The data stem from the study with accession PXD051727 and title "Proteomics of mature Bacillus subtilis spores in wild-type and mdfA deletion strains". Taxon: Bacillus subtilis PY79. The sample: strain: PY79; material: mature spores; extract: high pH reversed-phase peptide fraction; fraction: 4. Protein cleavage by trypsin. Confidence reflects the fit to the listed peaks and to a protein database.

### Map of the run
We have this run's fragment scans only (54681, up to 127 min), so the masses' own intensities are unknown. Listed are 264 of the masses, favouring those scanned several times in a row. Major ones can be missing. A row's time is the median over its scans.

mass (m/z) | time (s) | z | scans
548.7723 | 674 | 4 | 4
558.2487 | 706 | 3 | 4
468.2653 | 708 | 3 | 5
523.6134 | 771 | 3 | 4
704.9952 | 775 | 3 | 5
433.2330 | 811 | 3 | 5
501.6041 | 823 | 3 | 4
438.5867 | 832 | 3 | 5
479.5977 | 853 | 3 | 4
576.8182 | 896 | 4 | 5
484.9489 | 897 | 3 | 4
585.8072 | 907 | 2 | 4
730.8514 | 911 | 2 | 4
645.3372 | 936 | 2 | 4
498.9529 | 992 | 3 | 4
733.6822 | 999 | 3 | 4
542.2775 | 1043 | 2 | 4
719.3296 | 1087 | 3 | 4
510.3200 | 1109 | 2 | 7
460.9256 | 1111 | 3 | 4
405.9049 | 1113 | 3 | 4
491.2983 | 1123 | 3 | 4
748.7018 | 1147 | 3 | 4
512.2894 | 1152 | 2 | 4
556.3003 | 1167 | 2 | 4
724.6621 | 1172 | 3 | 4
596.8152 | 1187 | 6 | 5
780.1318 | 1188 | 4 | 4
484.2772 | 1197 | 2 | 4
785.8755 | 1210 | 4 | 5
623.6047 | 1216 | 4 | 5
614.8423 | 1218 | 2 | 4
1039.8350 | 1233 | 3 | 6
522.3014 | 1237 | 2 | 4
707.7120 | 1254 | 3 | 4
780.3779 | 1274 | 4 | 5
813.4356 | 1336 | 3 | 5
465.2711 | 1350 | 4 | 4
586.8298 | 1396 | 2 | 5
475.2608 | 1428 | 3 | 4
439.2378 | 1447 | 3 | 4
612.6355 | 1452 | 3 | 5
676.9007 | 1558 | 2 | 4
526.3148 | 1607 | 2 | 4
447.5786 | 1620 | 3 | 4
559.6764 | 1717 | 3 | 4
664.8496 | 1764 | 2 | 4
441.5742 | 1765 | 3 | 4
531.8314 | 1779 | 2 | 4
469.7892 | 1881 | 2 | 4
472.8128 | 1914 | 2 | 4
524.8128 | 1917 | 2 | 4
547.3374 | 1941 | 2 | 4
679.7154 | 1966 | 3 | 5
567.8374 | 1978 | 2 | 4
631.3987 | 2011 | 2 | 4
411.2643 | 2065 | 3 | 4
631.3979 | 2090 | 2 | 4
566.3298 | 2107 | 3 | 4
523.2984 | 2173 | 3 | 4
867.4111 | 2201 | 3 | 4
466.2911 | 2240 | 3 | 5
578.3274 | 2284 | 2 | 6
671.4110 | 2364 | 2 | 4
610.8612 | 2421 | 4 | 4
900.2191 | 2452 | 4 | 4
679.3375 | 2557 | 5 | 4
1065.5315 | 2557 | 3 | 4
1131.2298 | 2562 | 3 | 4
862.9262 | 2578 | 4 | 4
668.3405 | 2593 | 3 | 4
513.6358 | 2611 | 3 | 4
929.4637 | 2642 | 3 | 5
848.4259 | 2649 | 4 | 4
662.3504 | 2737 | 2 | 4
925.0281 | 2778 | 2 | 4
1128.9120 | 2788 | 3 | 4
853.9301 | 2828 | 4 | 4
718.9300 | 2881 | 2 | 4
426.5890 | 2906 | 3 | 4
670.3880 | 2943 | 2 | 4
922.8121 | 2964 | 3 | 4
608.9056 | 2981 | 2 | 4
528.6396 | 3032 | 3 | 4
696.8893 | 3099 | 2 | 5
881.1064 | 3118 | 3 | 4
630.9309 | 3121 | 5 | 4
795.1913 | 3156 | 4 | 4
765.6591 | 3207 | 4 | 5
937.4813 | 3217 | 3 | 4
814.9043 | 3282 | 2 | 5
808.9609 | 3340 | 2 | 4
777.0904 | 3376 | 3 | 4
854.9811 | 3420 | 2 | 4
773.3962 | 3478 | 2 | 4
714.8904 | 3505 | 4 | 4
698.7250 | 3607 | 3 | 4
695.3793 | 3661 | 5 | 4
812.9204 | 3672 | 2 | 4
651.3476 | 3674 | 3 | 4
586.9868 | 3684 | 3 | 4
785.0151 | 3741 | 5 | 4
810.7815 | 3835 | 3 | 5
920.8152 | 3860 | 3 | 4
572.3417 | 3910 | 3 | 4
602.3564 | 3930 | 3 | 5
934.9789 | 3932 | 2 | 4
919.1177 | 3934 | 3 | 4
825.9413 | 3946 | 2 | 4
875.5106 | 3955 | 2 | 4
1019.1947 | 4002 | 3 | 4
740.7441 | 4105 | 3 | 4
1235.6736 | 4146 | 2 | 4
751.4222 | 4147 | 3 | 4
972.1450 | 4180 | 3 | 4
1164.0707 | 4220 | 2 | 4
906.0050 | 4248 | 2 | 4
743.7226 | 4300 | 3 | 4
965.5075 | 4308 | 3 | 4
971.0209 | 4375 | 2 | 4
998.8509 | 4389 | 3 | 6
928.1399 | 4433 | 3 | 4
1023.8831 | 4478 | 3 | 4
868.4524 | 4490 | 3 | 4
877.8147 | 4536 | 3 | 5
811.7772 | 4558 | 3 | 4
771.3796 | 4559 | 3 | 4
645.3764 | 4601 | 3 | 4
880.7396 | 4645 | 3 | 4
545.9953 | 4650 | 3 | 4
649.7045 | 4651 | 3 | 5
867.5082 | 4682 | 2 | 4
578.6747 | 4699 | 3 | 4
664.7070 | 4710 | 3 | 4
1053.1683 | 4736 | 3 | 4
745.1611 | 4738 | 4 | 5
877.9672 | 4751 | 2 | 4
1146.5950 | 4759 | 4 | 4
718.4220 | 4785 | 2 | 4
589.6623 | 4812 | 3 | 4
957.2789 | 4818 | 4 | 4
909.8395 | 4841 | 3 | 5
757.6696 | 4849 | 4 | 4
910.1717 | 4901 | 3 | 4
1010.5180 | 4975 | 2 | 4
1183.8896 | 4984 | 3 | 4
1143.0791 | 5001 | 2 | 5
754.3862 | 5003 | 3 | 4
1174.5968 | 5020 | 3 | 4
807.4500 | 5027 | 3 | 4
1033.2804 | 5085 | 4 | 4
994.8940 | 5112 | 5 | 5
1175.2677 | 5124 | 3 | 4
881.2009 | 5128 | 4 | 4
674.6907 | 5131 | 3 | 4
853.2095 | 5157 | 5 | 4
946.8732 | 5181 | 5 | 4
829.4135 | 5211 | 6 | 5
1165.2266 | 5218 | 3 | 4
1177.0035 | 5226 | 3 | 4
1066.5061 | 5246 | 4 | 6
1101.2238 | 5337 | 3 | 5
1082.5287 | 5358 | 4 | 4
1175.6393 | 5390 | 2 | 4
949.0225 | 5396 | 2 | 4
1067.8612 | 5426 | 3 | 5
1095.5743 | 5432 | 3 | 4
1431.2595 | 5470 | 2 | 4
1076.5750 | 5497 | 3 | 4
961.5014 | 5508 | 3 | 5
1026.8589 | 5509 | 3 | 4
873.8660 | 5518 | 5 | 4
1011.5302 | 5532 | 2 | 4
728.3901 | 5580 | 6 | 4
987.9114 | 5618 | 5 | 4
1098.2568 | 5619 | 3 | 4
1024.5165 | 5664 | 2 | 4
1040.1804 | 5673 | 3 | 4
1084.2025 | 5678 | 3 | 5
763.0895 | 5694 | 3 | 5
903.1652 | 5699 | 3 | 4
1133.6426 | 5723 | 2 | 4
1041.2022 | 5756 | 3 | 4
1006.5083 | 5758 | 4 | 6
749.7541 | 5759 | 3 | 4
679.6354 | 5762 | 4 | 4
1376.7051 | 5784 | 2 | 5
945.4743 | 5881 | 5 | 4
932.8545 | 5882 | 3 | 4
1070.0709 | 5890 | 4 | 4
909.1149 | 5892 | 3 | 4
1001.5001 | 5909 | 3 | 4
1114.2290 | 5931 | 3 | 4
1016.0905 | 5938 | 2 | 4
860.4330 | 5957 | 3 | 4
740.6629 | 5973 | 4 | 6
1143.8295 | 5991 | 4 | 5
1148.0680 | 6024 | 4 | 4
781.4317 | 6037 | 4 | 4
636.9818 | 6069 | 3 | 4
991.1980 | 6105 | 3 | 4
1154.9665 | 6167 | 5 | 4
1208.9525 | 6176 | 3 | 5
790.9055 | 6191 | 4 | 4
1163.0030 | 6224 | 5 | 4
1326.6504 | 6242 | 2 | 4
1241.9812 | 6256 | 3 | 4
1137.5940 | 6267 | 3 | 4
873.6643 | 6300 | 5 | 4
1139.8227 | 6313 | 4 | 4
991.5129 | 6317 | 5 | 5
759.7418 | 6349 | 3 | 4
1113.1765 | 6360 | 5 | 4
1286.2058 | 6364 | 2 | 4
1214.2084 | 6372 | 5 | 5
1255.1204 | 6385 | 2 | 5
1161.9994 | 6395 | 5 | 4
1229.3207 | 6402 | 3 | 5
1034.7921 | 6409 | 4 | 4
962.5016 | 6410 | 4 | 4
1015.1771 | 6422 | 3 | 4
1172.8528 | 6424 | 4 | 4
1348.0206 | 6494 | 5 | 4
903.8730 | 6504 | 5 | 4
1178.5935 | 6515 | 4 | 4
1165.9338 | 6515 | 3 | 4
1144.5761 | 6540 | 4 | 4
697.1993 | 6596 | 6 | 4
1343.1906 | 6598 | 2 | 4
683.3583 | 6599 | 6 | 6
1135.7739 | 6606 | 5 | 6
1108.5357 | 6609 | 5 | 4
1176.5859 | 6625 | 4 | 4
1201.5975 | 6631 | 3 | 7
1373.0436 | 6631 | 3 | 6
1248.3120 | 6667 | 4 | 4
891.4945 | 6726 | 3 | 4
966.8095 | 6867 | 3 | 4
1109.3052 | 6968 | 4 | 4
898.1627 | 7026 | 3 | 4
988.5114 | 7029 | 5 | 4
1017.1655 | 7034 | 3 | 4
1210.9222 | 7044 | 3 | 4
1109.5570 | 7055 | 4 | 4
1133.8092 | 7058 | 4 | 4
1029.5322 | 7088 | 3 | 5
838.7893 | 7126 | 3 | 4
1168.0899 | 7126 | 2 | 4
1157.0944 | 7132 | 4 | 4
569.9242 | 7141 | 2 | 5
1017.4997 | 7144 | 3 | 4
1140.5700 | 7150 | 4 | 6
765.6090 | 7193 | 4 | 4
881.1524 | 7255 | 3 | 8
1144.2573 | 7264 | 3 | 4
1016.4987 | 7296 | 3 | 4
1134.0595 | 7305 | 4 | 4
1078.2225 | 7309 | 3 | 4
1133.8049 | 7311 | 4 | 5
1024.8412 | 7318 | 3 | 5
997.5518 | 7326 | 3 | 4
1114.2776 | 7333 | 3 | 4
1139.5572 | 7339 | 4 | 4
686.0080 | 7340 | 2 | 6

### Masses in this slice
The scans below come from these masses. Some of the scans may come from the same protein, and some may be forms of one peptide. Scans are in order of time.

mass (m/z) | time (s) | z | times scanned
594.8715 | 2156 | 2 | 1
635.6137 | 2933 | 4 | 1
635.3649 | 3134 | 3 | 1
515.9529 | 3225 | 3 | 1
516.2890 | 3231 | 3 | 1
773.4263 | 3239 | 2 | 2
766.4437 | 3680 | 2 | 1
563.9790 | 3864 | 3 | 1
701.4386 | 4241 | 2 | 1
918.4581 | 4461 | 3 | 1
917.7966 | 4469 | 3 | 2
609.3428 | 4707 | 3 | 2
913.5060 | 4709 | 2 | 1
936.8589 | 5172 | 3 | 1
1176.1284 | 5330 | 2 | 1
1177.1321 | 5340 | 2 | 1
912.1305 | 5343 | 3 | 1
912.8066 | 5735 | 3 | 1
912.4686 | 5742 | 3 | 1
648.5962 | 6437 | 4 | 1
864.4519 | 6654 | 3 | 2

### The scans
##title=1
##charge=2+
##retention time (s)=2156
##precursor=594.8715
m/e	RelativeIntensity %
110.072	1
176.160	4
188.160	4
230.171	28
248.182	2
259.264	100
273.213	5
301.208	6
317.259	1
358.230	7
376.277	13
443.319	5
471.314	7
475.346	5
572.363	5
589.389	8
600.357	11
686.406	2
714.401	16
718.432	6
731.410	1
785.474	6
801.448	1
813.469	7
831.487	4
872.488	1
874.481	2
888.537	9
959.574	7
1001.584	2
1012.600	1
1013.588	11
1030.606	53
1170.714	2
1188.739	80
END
Candidate: (tmt)-AGLENVK(tmt)
Reliability: confident, 99%
Alternatives: none in contention
Protein: Histidine--tRNA ligase (hisS, O32039)
Peak annotations:
  230.17 cleaved tag
  273.21 a1
  301.21 b1
  358.23 b2
  376.28 y1
  443.32 a3
  471.31 b3
  475.35 y2
  572.36 y3-NH3
  589.39 y3
  600.36 b4
  686.41 a5
  714.40 b5
  718.43 y4
  785.47 a6
  813.47 b6
  888.54 y6
  1188.74 parent

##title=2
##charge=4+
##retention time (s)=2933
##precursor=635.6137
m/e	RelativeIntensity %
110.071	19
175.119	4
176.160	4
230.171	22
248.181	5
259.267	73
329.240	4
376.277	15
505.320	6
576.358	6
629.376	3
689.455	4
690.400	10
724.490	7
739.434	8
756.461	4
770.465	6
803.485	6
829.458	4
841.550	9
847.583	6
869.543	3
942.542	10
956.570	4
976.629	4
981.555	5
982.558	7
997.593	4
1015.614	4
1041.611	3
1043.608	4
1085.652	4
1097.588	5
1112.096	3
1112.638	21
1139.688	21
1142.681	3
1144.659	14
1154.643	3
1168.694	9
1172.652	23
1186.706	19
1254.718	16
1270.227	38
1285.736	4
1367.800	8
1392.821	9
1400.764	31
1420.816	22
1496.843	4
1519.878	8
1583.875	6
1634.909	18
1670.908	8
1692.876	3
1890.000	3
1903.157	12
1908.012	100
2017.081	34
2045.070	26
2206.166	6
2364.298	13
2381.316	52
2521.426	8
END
Candidate: (tmt)-LREAGISSEIDYENK(tmt)K(tmt)
Reliability: confident, 99%
Alternatives: none in contention
Protein: Histidine--tRNA ligase (hisS, O32039)
Peak annotations:
  230.17 cleaved tag
  376.28 y1
  739.43 b5-NH3
  756.46 b5
  841.55 a6
  847.58 y3
  869.54 b6
  956.57 b7
  976.63 y4
  1015.61 a8
  1043.61 b8
  1139.69 y5
  1144.66 a9
  1154.64 b9-H2O
  1172.65 b9
  1254.72 y6
  1270.23 parent^2
  1285.74 b10
  1367.80 y7
  1400.76 b11
  1496.84 y8
  1583.88 y9
  1670.91 y10
  1692.88 b13

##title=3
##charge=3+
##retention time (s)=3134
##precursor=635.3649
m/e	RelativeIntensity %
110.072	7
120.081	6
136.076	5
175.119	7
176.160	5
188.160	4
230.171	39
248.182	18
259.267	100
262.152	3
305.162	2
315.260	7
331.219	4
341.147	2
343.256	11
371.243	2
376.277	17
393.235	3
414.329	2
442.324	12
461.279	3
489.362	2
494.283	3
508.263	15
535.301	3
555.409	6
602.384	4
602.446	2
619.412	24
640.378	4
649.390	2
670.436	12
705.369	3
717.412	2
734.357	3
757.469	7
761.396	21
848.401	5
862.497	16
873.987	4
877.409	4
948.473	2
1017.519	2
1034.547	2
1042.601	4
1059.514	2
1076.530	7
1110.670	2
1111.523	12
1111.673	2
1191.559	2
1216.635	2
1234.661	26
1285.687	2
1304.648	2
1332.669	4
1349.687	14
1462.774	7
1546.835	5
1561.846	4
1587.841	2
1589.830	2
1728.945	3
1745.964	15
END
Candidate: (tmt)-LVIN(deam)SLGDQDSRK(tmt)
Reliability: confident, 99%
Alternatives: none in contention
Protein: Histidine--tRNA ligase (hisS, O32039)
Peak annotations:
  230.17 cleaved tag
  315.26 a1
  343.26 b1
  376.28 y1
  414.33 a2
  442.32 b2
  555.41 b3
  602.38 y3-NH3
  619.41 y3
  670.44 b4
  717.41 y4-NH3
  757.47 b5
  862.50 y5
  1017.52 y7-NH3
  1034.55 y7
  1042.60 b8
  1234.66 y9
  1285.69 b10
  1332.67 y10-NH3
  1349.69 y10
  1462.77 y11
  1561.85 y12

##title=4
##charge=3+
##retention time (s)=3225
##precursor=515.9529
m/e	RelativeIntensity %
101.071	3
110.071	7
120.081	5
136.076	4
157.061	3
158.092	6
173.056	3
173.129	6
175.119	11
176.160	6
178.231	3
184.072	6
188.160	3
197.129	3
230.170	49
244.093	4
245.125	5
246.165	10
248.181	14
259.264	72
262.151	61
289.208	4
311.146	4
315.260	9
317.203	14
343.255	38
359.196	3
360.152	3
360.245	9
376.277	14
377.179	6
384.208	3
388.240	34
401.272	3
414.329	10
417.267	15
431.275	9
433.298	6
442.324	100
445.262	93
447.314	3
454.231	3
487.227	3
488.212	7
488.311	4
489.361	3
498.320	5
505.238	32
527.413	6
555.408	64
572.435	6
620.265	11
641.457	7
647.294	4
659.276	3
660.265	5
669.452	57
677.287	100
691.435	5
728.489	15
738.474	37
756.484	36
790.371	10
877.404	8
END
Against scan 3, the neutral mass is about 358.24 Da lighter. Recurring here: that scan's b1, b2 and b3.
Candidate: (tmt)-LVINSLGDQDSR
Reliability: confident, 99%
Alternatives: none in contention
Protein: Histidine--tRNA ligase (hisS, O32039)
Peak annotations:
  101.07 Q immonium
  158.09 y1-NH3
  173.06 int GD
  175.12 y1
  230.17 cleaved tag
  244.09 int DQ
  245.13 y2-NH3
  262.15 y2
  315.26 a1
  343.26 b1
  360.15 y3-NH3
  377.18 y3
  414.33 a2
  442.32 b2
  487.23 y4-H2O
  488.21 y4-NH3
  505.24 y4
  527.41 a3
  555.41 b3
  620.27 y5
  641.46 a4
  659.28 y6-H2O
  660.27 y6-NH3
  669.45 b4
  677.29 y6
  728.49 a5
  738.47 b5-H2O
  756.48 b5
  790.37 y7
  877.40 y8

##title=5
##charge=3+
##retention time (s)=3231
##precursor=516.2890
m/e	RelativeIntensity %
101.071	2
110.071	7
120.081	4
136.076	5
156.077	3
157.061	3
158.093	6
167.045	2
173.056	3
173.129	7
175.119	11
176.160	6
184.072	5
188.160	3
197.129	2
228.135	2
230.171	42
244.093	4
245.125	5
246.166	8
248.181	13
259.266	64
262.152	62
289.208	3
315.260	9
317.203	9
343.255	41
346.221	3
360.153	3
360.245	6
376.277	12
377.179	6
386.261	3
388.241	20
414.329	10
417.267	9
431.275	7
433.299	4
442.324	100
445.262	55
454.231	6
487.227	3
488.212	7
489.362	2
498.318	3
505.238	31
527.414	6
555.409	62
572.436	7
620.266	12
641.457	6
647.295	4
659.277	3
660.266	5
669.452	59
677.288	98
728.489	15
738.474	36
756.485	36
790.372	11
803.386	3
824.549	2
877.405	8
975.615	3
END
Candidate: (tmt)-LVINSLGDQDSR selected as M+1
Reliability: confident, 99%
Alternatives: none in contention
Protein: Histidine--tRNA ligase (hisS, O32039)
Peak annotations:
  101.07 Q immonium
  158.09 y1-NH3
  173.06 int GD
  175.12 y1
  228.14 int IN
  230.17 cleaved tag
  244.09 int DQ
  245.13 y2-NH3
  262.15 y2
  315.26 a1
  343.26 b1
  360.15 y3-NH3
  377.18 y3
  414.33 a2
  442.32 b2
  487.23 y4-H2O
  488.21 y4-NH3
  505.24 y4
  527.41 a3
  555.41 b3
  620.27 y5
  641.46 a4
  659.28 y6-H2O
  660.27 y6-NH3
  669.45 b4
  677.29 y6
  728.49 a5
  738.47 b5-H2O
  756.49 b5
  790.37 y7
  877.41 y8

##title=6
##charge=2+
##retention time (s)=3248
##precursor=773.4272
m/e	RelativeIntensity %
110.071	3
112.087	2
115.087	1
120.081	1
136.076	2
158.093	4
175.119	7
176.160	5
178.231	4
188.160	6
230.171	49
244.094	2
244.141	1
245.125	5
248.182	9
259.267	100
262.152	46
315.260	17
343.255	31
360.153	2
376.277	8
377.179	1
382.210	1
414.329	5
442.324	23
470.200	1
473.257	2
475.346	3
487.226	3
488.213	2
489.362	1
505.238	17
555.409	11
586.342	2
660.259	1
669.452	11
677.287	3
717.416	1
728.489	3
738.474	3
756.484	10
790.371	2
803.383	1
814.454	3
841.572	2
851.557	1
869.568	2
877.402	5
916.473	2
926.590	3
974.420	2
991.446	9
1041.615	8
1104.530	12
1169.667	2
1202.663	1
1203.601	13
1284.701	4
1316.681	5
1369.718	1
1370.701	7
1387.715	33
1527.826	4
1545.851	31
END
Same neutral mass as scan 4, at another charge and at about the same time. Recurring here: that scan's b5, y1, y2, y3, y4, y6, y7 and y8.
Candidate: (tmt)-LVINSLGDQDSR
Reliability: confident, 99%
Alternatives: none in contention
Protein: Histidine--tRNA ligase (hisS, O32039)
Peak annotations:
  112.09 R-NH3 immonium
  158.09 y1-NH3
  175.12 y1
  230.17 cleaved tag
  244.09 int DQ
  244.14 y2-H2O
  245.13 y2-NH3
  262.15 y2
  315.26 a1
  343.26 b1
  360.15 y3-NH3
  377.18 y3
  414.33 a2
  442.32 b2
  487.23 y4-H2O
  488.21 y4-NH3
  505.24 y4
  555.41 b3
  660.26 y6-NH3
  669.45 b4
  677.29 y6
  728.49 a5
  738.47 b5-H2O
  756.48 b5
  790.37 y7
  841.57 a6
  851.56 b6-H2O
  869.57 b6
  877.40 y8
  926.59 b7
  974.42 y9-NH3
  991.45 y9
  1041.62 b8
  1104.53 y10
  1169.67 b9
  1203.60 y11
  1284.70 b10
  1545.85 parent

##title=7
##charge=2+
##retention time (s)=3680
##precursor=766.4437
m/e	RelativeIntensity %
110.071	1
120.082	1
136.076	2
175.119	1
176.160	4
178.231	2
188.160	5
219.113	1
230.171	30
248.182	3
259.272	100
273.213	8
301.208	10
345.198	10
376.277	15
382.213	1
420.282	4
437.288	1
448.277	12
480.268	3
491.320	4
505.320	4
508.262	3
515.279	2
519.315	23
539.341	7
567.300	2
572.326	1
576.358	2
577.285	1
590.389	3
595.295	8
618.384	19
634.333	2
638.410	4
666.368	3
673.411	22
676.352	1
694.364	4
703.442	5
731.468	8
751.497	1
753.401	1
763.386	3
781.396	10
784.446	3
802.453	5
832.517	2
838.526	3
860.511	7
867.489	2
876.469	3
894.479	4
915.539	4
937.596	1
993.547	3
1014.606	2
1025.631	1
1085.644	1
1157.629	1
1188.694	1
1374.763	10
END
Candidate: (tmt)-DYSVSLVYK(tmt)
Reliability: confident, 99%
Alternatives: none in contention
Protein: Histidine--tRNA ligase (hisS, O32039)
Peak annotations:
  136.08 Y immonium
  230.17 cleaved tag
  345.20 b1
  376.28 y1
  480.27 a2
  508.26 b2
  539.34 y2
  567.30 a3
  577.29 b3-H2O
  595.30 b3
  638.41 y3
  666.37 a4
  676.35 b4-H2O
  694.36 b4
  751.50 y4
  753.40 a5
  763.39 b5-H2O
  781.40 b5
  838.53 y5
  876.47 b6-H2O
  894.48 b6
  937.60 y6
  993.55 b7

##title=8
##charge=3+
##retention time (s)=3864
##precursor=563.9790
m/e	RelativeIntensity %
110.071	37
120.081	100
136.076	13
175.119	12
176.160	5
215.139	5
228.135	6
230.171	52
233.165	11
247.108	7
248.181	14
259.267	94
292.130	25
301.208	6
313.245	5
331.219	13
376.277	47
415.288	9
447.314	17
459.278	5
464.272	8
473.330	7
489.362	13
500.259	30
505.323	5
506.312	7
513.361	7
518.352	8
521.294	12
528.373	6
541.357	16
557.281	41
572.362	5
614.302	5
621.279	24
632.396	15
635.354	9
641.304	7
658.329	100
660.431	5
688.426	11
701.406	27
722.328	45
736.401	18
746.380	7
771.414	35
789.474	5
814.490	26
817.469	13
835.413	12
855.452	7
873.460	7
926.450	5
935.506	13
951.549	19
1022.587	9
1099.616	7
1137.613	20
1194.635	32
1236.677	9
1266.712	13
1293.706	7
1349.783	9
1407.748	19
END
Candidate: (tmt)-TPIFEHTELFAR
Reliability: confident, 99%
Alternatives: none in contention
Protein: Histidine--tRNA ligase (hisS, O32039)
Peak annotations:
  110.07 H immonium
  120.08 F immonium
  175.12 y1
  230.17 cleaved tag
  331.22 b1
  506.31 y4
  513.36 a3
  541.36 b3
  635.35 y5
  660.43 a4
  688.43 b4
  736.40 y6
  789.47 a5
  817.47 b5
  855.45 y7-H2O
  873.46 y7
Probable co-eluting peptide: (tmt)-TGAIEIHADGVNVLNAAK(tmt), charge 4, m/z 563.58; its peaks: y1 376.28, y2 447.31, b3 459.28, y3 518.35, b4 572.36, y4 632.40, b5 701.41, b6 814.49, b7 951.55, b8 1022.59, b9 1137.61, b10 1194.64, b11 1293.71, b12 1407.75

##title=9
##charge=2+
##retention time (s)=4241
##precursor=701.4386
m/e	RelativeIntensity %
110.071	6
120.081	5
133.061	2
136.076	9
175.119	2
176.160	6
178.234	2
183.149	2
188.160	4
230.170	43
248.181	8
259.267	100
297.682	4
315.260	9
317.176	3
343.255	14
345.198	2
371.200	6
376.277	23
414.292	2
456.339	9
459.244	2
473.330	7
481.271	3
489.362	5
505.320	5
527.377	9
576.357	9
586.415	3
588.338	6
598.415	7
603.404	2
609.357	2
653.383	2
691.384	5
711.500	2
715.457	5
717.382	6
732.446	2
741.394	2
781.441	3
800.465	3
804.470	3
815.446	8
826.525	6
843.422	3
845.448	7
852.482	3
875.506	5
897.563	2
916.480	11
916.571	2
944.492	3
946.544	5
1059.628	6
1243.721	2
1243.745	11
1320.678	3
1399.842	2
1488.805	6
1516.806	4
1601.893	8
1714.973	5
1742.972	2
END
Candidate: (tmt)-LLAAIDAEK(tmt)
Reliability: confident, 99%
Alternatives: none in contention
Protein: Histidine--tRNA ligase (hisS, O32039)
Peak annotations:
  230.17 cleaved tag
  315.26 a1
  343.26 b1
  376.28 y1
  456.34 b2
  505.32 y2
  527.38 b3
  576.36 y3
  598.42 b4
  691.38 y4
  711.50 b5
  804.47 y5
  826.53 b6
  875.51 y6
  897.56 b7
  946.54 y7
  1059.63 y8

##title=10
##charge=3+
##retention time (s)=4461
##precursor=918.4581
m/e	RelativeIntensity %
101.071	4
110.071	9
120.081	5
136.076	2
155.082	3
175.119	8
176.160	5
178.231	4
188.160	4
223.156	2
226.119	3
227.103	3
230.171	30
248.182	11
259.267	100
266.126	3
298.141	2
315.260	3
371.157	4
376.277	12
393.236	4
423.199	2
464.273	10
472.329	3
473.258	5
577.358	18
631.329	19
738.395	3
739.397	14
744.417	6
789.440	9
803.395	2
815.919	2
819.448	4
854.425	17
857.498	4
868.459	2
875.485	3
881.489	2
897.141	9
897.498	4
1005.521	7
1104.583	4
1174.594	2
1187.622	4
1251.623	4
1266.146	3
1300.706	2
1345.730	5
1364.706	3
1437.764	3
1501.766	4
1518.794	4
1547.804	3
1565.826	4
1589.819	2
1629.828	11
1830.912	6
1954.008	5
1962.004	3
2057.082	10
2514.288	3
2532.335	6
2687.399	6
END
Candidate: (tmt)-GTQDILPGESDRWQFVEQ(deam)IM(ox)R selected as M+2
Reliability: doubtful, 20%
Alternatives: (tmt)-GTQDILPGESDRWQ(deam)FVEQIM(ox)R selected as M+2 (doubtful, 15%); (tmt)-GTQDILPGESDRWQFVEQIM(ox)R selected as M+3 (doubtful, 10%); (tmt)-GTQDILPGESDRWQYVEQIMR selected as M+3 (doubtful, 5%)
Protein: Histidine--tRNA ligase (hisS, O32039), if the peptide is right
Peak annotations (first sequence):
  101.07 Q immonium
  120.08 F immonium
  175.12 y1
  230.17 cleaved tag
  631.33 b4
  744.42 b5
  857.50 b6

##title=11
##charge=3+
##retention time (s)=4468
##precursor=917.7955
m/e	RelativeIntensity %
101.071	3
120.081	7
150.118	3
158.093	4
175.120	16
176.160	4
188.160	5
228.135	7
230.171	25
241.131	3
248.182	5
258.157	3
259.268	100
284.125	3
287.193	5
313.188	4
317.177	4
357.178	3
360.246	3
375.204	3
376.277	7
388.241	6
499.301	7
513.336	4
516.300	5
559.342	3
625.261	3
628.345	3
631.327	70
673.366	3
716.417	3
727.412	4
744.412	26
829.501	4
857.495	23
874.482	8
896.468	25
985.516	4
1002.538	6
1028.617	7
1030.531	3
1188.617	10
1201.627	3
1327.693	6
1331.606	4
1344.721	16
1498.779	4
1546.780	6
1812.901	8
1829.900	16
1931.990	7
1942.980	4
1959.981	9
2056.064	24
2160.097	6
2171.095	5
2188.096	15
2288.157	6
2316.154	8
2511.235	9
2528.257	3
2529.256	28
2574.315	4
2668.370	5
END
Candidate: (tmt)-GTQDILPGESDRWQFVEQIM(ox)R selected as M+1
Reliability: leaning, 80%
Alternatives: (tmt)-GTQDILPGESDRWQYVEQIMR selected as M+1 (doubtful, 10%)
Protein: Histidine--tRNA ligase (hisS, O32039), if the peptide is right
Peak annotations (first sequence):
  101.07 Q immonium
  120.08 F immonium
  158.09 y1-NH3
  175.12 y1
  230.17 cleaved tag
  258.16 y2-CH4SO
  284.13 int PGE
  287.19 b1
  357.18 int QDI
  360.25 a2
  375.20 int QFV
  388.24 b2
  499.30 y4-CH4SO
  516.30 b3
  628.35 y5-CH4SO
  631.33 b4
  716.42 a5
  727.41 y6-CH4SO
  744.41 b5
  829.50 a6
  857.50 b6
  874.48 y7-CH4SO
  1002.54 y8-CH4SO
  1188.62 y9-CH4SO
  1344.72 y10-CH4SO
  1498.78 b12
  1546.78 y12-CH4SO
  1812.90 b14
  1829.90 y15-CH4SO
  1931.99 a15
  1942.98 y16-CH4SO
  1959.98 b15
  2056.06 y17-CH4SO
  2160.10 a17
  2171.10 y18-CH4SO
  2188.10 b17
  2288.16 a18
  2316.15 b18

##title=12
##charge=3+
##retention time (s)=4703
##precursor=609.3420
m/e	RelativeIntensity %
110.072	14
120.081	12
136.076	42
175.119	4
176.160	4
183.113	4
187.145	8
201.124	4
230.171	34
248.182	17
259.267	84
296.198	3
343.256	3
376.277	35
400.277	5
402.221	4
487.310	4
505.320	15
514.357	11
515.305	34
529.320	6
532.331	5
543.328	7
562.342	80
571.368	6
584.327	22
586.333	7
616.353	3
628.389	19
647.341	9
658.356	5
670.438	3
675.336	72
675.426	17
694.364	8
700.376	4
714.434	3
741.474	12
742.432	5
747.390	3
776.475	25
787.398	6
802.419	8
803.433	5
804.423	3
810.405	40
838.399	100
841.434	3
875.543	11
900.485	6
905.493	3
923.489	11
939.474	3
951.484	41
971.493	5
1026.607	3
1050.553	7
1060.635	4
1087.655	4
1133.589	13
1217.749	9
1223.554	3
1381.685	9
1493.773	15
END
Candidate: (tmt)-GIDC(cam)YIVTLGEK(tmt)
Reliability: confident, 99%
Alternatives: none in contention
Protein: Histidine--tRNA ligase (hisS, O32039)
Peak annotations:
  136.08 Y immonium
  183.11 int VT-H2O
  201.12 int VT
  230.17 cleaved tag
  376.28 y1
  400.28 b2
  487.31 a3
  505.32 y2
  515.31 b3
  562.34 y3
  647.34 a4
  675.34 b4
  675.43 y4
  776.48 y5
  810.41 a5
  838.40 b5
  875.54 y6
  923.49 a6
  951.48 b6
  1050.55 b7
  1133.59 b8-H2O

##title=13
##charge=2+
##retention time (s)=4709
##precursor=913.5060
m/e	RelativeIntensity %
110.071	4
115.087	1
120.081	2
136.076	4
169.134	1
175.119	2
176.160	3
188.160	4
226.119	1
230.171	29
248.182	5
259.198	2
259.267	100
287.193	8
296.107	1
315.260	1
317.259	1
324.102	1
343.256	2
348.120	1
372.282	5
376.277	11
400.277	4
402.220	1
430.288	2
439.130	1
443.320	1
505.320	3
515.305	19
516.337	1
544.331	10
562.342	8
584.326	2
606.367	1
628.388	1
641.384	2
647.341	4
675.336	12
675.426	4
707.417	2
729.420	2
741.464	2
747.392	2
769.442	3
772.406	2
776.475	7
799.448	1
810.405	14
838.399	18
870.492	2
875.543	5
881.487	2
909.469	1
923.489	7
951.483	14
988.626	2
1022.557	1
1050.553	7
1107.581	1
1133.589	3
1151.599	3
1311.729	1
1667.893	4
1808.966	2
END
Same neutral mass as scan 12, at another charge and at about the same time. The peaks in common include that scan's b6, b7, y1, y2, y3, y4, y5 and y6.
Candidate: (tmt)-GIDC(cam)YIVTLGEK(tmt)
Reliability: fairly confident, 90%
Alternatives: none in contention
Protein: Histidine--tRNA ligase (hisS, O32039)
Peak annotations:
  136.08 Y immonium
  230.17 cleaved tag
  259.20 a1
  287.19 b1
  372.28 a2
  376.28 y1
  400.28 b2
  439.13 int DC(cam)Y
  505.32 y2
  515.31 b3
  544.33 y3-H2O
  562.34 y3
  647.34 a4
  675.34 b4
  675.43 y4
  776.48 y5
  810.41 a5
  838.40 b5
  875.54 y6
  923.49 a6
  951.48 b6
  988.63 y7
  1022.56 a7
  1050.55 b7
  1133.59 b8-H2O
  1151.60 b8
  1311.73 y9
Probable co-eluting peptide: (tmt)-ISNPQTPVPTTSEM(ox)NDRDFVNELLTTEK(tmt), charge 4, m/z 913.47; its peaks: b2 430.29, y3 606.37, b4 641.38, y4 707.42, b5 769.44, b6 870.49, y13 1808.97

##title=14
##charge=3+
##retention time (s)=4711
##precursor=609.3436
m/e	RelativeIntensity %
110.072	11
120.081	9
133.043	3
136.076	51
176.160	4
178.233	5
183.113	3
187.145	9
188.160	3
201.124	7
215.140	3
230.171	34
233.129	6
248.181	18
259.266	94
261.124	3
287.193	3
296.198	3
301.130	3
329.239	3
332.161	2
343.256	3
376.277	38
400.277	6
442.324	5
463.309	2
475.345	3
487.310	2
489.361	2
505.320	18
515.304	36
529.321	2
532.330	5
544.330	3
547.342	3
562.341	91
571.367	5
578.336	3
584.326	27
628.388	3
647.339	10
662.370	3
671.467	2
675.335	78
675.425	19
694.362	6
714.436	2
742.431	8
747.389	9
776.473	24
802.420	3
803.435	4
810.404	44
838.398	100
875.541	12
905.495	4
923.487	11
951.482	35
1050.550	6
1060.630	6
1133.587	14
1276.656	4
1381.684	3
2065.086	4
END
The same precursor as scan 12 and at about the same time. Recurring here: that scan's b6, b7, y1, y2, y3, y4, y5 and y6.
Candidate: (tmt)-GIDC(cam)YIVTLGEK(tmt)
Reliability: confident, 99%
Alternatives: none in contention
Protein: Histidine--tRNA ligase (hisS, O32039)
Peak annotations:
  133.04 C(cam) immonium
  136.08 Y immonium
  183.11 int VT-H2O
  187.15 int TL-CO
  201.12 int VT
  215.14 int TL
  230.17 cleaved tag
  287.19 b1
  376.28 y1
  400.28 b2
  487.31 a3
  505.32 y2
  515.30 b3
  544.33 y3-H2O
  562.34 y3
  647.34 a4
  675.34 b4
  675.43 y4
  776.47 y5
  810.40 a5
  838.40 b5
  875.54 y6
  923.49 a6
  951.48 b6
  1050.55 b7
  1133.59 b8-H2O

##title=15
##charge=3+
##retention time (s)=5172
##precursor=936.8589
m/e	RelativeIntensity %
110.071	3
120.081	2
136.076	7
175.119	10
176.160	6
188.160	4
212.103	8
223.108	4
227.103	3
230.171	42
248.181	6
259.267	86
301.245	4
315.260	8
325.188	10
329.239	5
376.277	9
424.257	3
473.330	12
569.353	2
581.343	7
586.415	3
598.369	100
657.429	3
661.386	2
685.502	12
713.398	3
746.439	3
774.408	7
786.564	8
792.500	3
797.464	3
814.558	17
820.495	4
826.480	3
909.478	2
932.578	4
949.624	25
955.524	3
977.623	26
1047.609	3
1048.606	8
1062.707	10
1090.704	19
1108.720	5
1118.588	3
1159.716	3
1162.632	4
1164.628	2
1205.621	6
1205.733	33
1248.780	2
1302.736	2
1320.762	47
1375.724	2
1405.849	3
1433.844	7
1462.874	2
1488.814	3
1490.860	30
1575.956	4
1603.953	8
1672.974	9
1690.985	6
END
Candidate: (tmt)-VK(tmt)QYLN(deam)DLGISYEIDPNLVR
Reliability: confident, 99%
Alternatives: none in contention
Protein: Histidine--tRNA ligase (hisS, O32039)
Peak annotations:
  136.08 Y immonium
  175.12 y1
  212.10 int PN
  230.17 cleaved tag
  301.25 a1
  325.19 int PNL
  329.24 b1
  424.26 int PNLV
  581.34 y5-NH3
  598.37 y5
  713.40 y6
  786.56 a3
  814.56 b3
  826.48 y7
  949.62 a4
  955.52 y8
  977.62 b4
  1062.71 a5
  1090.70 b5
  1118.59 y9
  1205.62 y10
  1205.73 b6
  1320.76 b7
  1375.72 y12
  1405.85 a8
  1433.84 b8
  1462.87 a9
  1488.81 y13
  1490.86 b9
  1575.96 a10
  1603.95 b10
  1672.97 b11-H2O
  1690.99 b11

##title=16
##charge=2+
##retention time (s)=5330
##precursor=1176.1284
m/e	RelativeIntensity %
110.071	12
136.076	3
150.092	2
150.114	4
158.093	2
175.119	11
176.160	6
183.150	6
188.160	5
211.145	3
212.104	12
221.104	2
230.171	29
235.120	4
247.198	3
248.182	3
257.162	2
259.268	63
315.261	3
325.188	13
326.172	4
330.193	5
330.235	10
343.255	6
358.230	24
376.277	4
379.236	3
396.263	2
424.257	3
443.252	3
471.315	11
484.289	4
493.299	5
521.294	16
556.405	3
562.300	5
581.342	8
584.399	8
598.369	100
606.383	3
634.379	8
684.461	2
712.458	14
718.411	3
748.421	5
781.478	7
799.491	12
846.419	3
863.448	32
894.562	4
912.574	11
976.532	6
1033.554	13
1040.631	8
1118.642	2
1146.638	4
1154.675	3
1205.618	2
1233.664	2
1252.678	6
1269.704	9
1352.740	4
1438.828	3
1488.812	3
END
Against scan 15, the neutral mass is about 457.31 Da lighter. Recurring here: scan 15's y1, y5, y10 and y13. Moved by the same mass: that scan's b6 to 748.42 (b4 here), b7 to 863.45 (b5 here), b8 to 976.53 (b6 here), b9 to 1033.55 (b7 here), b10 to 1146.64 (b8 here).
Candidate: (tmt)-QYLNDLGISYEIDPNLVR
Reliability: confident, 99%
Alternatives: none in contention
Protein: Histidine--tRNA ligase (hisS, O32039)
Peak annotations:
  136.08 Y immonium
  158.09 y1-NH3
  175.12 y1
  212.10 int PN
  230.17 cleaved tag
  257.16 y2-NH3
  325.19 int PNL
  326.17 int IDP
  330.24 a1
  358.23 b1
  424.26 int PNLV
  484.29 y4-NH3
  493.30 a2
  521.29 b2
  581.34 y5-NH3
  598.37 y5
  606.38 a3
  634.38 b3
  748.42 b4
  846.42 b5-NH3
  863.45 b5
  976.53 b6
  1033.55 b7
  1118.64 a8
  1146.64 b8
  1205.62 y10
  1233.66 b9
  1488.81 y13

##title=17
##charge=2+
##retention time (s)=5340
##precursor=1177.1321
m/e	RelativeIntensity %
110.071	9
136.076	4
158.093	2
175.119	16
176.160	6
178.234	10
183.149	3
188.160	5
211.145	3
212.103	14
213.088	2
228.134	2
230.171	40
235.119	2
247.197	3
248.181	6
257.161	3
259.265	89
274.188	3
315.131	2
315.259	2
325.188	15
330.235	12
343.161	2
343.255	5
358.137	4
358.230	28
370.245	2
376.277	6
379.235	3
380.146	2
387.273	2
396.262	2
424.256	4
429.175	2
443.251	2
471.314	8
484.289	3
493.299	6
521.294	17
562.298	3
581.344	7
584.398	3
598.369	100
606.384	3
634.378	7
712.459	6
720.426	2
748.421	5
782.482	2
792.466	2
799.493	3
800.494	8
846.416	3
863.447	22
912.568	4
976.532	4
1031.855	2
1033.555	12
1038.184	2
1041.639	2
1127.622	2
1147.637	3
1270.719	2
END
Candidate: (tmt)-QYLNDLGISYEIDPNLVR selected as M+2
Reliability: confident, 99%
Alternatives: none in contention
Protein: Histidine--tRNA ligase (hisS, O32039)
Peak annotations:
  136.08 Y immonium
  158.09 y1-NH3
  175.12 y1
  212.10 int PN
  213.09 int DP
  228.13 int LN
  230.17 cleaved tag
  257.16 y2-NH3
  274.19 y2
  325.19 int PNL
  330.24 a1
  343.16 int LND
  358.23 b1
  370.25 y3-NH3
  380.15 int SYE
  387.27 y3
  424.26 int PNLV
  484.29 y4-NH3
  493.30 a2
  521.29 b2
  581.34 y5-NH3
  598.37 y5
  606.38 a3
  634.38 b3
  720.43 a4
  748.42 b4
  846.42 b5-NH3
  863.45 b5
  976.53 b6
  1033.56 b7

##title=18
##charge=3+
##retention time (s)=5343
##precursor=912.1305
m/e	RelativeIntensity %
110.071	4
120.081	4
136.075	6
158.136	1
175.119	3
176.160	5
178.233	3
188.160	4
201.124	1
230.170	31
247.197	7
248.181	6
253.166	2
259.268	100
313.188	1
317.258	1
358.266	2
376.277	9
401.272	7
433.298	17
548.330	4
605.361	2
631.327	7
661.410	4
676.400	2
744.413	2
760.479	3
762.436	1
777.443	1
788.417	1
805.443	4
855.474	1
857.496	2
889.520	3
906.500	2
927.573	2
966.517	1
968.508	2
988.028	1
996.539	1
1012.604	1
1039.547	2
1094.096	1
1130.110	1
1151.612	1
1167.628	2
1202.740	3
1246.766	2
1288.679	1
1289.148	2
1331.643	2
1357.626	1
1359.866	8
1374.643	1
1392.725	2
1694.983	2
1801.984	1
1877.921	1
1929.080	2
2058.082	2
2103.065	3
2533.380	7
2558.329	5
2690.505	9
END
Candidate: (tmt)-GTQDILPGESDRWQFVEQIMR
Reliability: fairly confident, 90%
Alternatives: none in contention
Protein: Histidine--tRNA ligase (hisS, O32039)
Peak annotations:
  120.08 F immonium
  175.12 y1
  230.17 cleaved tag
  631.33 b4
  744.41 b5
  857.50 b6
  1392.73 y10

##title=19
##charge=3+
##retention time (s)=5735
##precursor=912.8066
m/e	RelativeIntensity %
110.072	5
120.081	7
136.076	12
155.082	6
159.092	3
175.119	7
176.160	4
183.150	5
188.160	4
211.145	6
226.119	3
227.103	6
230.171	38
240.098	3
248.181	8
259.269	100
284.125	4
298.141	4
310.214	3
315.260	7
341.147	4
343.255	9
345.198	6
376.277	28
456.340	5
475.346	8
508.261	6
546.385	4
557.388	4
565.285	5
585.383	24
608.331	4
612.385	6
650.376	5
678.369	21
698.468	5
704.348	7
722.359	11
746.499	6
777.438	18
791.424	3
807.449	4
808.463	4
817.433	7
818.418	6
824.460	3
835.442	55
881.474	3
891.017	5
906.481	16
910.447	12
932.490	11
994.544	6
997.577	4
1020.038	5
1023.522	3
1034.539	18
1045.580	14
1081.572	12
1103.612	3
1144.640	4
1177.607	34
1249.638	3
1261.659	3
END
Candidate: (tmt)-YDGLVEQIGGPEAPGIGFAMSIER selected as M+1
Reliability: fairly confident, 90%
Alternatives: none in contention
Protein: Histidine--tRNA ligase (hisS, O32039)
Peak annotations:
  120.08 F immonium
  136.08 Y immonium
  175.12 y1
  226.12 int APG
  230.17 cleaved tag
  284.13 int GPE
  298.14 int PEA
  341.15 int GGPE
  508.26 b2
  565.29 b3
  650.38 a4
  678.37 b4
  777.44 b5
  906.48 b6
  910.45 y8
  1034.54 b7
  1177.61 y11
  1261.66 b10

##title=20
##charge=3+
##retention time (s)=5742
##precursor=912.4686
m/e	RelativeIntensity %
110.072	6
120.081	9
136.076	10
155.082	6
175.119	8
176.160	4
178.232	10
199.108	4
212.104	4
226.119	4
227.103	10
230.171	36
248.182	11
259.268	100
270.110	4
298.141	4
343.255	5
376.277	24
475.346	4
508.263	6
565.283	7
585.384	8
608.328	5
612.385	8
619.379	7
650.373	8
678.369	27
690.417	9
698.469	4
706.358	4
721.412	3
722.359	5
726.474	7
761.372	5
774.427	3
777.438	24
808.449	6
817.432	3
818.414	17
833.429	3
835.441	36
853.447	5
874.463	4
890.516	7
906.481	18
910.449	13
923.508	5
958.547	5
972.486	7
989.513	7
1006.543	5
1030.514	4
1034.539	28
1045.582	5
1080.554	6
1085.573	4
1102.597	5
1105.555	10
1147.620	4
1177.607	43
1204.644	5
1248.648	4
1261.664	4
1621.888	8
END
Candidate: (tmt)-YDGLVEQIGGPEAPGIGFAMSIER
Reliability: confident, 99%
Alternatives: none in contention
Protein: Histidine--tRNA ligase (hisS, O32039)
Peak annotations:
  120.08 F immonium
  136.08 Y immonium
  175.12 y1
  212.10 int GGP
  226.12 int APG
  230.17 cleaved tag
  298.14 int PEA
  508.26 b2
  565.28 b3
  650.37 a4
  678.37 b4
  706.36 y6
  777.44 b5
  906.48 b6
  910.45 y8
  1006.54 a7
  1034.54 b7
  1080.55 y10
  1147.62 b8
  1177.61 y11
  1204.64 b9
  1248.65 y12
  1261.66 b10

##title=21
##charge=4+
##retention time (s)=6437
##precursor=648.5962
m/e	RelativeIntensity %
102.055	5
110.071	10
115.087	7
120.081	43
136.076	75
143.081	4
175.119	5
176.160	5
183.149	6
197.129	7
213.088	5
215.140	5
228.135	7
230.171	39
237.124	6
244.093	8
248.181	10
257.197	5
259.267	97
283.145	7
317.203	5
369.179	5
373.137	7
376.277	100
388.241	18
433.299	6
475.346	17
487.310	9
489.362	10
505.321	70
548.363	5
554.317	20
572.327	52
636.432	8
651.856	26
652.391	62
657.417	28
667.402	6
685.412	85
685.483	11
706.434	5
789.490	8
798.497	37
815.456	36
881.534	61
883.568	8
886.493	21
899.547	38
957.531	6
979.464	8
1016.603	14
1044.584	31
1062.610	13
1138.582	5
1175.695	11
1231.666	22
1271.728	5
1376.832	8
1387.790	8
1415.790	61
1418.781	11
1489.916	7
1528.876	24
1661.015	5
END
Candidate: (tmt)-SAPSILTYLNEESAAYFEK(tmt)
Reliability: confident, 99%
Alternatives: none in contention
Protein: Histidine--tRNA ligase (hisS, O32039)
Peak annotations:
  102.06 E immonium
  115.09 int AA-CO
  120.08 F immonium
  136.08 Y immonium
  143.08 int AA
  197.13 int LT-H2O
  215.14 int LT
  228.14 int LN
  230.17 cleaved tag
  244.09 int NE
  317.20 b1
  373.14 int NEE
  376.28 y1
  388.24 b2
  487.31 y2-H2O
  505.32 y2
  554.32 b4-H2O
  572.33 b4
  652.39 y3
  657.42 a5
  667.40 b5-H2O
  685.41 b5
  798.50 b6
  815.46 y4
  881.53 b7-H2O
  886.49 y5
  899.55 b7
  957.53 y6
  1062.61 b8
  1175.70 b9
  1271.73 b10-H2O
  1418.78 b11

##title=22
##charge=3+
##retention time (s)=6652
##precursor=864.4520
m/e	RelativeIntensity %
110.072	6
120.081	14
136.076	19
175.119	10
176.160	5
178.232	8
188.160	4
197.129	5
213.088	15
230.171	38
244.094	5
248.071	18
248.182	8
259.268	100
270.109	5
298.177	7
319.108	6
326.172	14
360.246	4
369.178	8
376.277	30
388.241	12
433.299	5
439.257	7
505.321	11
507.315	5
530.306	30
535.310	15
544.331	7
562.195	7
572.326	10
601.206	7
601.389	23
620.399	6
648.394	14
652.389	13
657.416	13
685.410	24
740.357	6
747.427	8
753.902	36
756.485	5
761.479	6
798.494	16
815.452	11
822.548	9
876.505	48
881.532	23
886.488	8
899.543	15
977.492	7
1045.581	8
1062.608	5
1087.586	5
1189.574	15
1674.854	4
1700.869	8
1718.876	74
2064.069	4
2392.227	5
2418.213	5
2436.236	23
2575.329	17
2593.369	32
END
Same neutral mass as scan 21, at another charge, but 4 min later. Recurring here: scan 21's b6, b7, b8, y1, y2, y3, y4 and y5.
Candidate: (tmt)-SAPSILTYLNEESAAYFEK(tmt)
Reliability: fairly confident, 90%
Alternatives: none in contention
Protein: Histidine--tRNA ligase (hisS, O32039)
Peak annotations:
  120.08 F immonium
  136.08 Y immonium
  230.17 cleaved tag
  298.18 int PSI
  360.25 a2
  376.28 y1
  388.24 b2
  505.32 y2
  544.33 a4
  572.33 b4
  652.39 y3
  657.42 a5
  685.41 b5
  798.49 b6
  815.45 y4
  881.53 b7-H2O
  886.49 y5
  899.54 b7
  1062.61 b8

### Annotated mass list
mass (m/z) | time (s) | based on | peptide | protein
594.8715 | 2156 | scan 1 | (tmt)-AGLENVK(tmt) | hisS
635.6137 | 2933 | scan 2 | (tmt)-LREAGISSEIDYENK(tmt)K(tmt) | hisS
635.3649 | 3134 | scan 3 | (tmt)-LVIN(deam)SLGDQDSRK(tmt) | hisS
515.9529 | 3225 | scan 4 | (tmt)-LVINSLGDQDSR | hisS
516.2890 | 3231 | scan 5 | (tmt)-LVINSLGDQDSR selected as M+1 | hisS
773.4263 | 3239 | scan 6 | (tmt)-LVINSLGDQDSR | hisS
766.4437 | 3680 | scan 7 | (tmt)-DYSVSLVYK(tmt) | hisS
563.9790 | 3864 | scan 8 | (tmt)-TPIFEHTELFAR | hisS
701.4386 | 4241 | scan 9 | (tmt)-LLAAIDAEK(tmt) | hisS
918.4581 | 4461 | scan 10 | (tmt)-GTQDILPGESDRWQFVEQ(deam)IM(ox)R selected as M+2 (only a guess) | hisS, if the peptide is right
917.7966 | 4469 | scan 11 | (tmt)-GTQDILPGESDRWQFVEQIM(ox)R selected as M+1 (uncertain) | hisS, if the peptide is right
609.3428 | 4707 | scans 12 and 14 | (tmt)-GIDC(cam)YIVTLGEK(tmt) | hisS
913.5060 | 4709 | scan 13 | (tmt)-GIDC(cam)YIVTLGEK(tmt) | hisS
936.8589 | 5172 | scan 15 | (tmt)-VK(tmt)QYLN(deam)DLGISYEIDPNLVR | hisS
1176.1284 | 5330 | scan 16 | (tmt)-QYLNDLGISYEIDPNLVR | hisS
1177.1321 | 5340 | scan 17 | (tmt)-QYLNDLGISYEIDPNLVR selected as M+2 | hisS
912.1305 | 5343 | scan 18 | (tmt)-GTQDILPGESDRWQFVEQIMR | hisS
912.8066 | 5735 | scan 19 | (tmt)-YDGLVEQIGGPEAPGIGFAMSIER selected as M+1 | hisS
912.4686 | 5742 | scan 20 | (tmt)-YDGLVEQIGGPEAPGIGFAMSIER | hisS
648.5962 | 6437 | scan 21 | (tmt)-SAPSILTYLNEESAAYFEK(tmt) | hisS
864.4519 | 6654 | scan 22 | (tmt)-SAPSILTYLNEESAAYFEK(tmt) | hisS

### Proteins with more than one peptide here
- Scans 1, 2, 3, 4, 5, 6, 7, 8, 9, 12, 13, 14, 15, 16, 17, 18, 19, 20, 21 and 22: 13 peptides of Histidine--tRNA ligase (hisS, O32039). These scans cover residues 8-28, 41-52, 155-174, 220-258, 289-321, 329-340 and 343-367 of its 424 residues. Scans 10 and 11 may belong here too.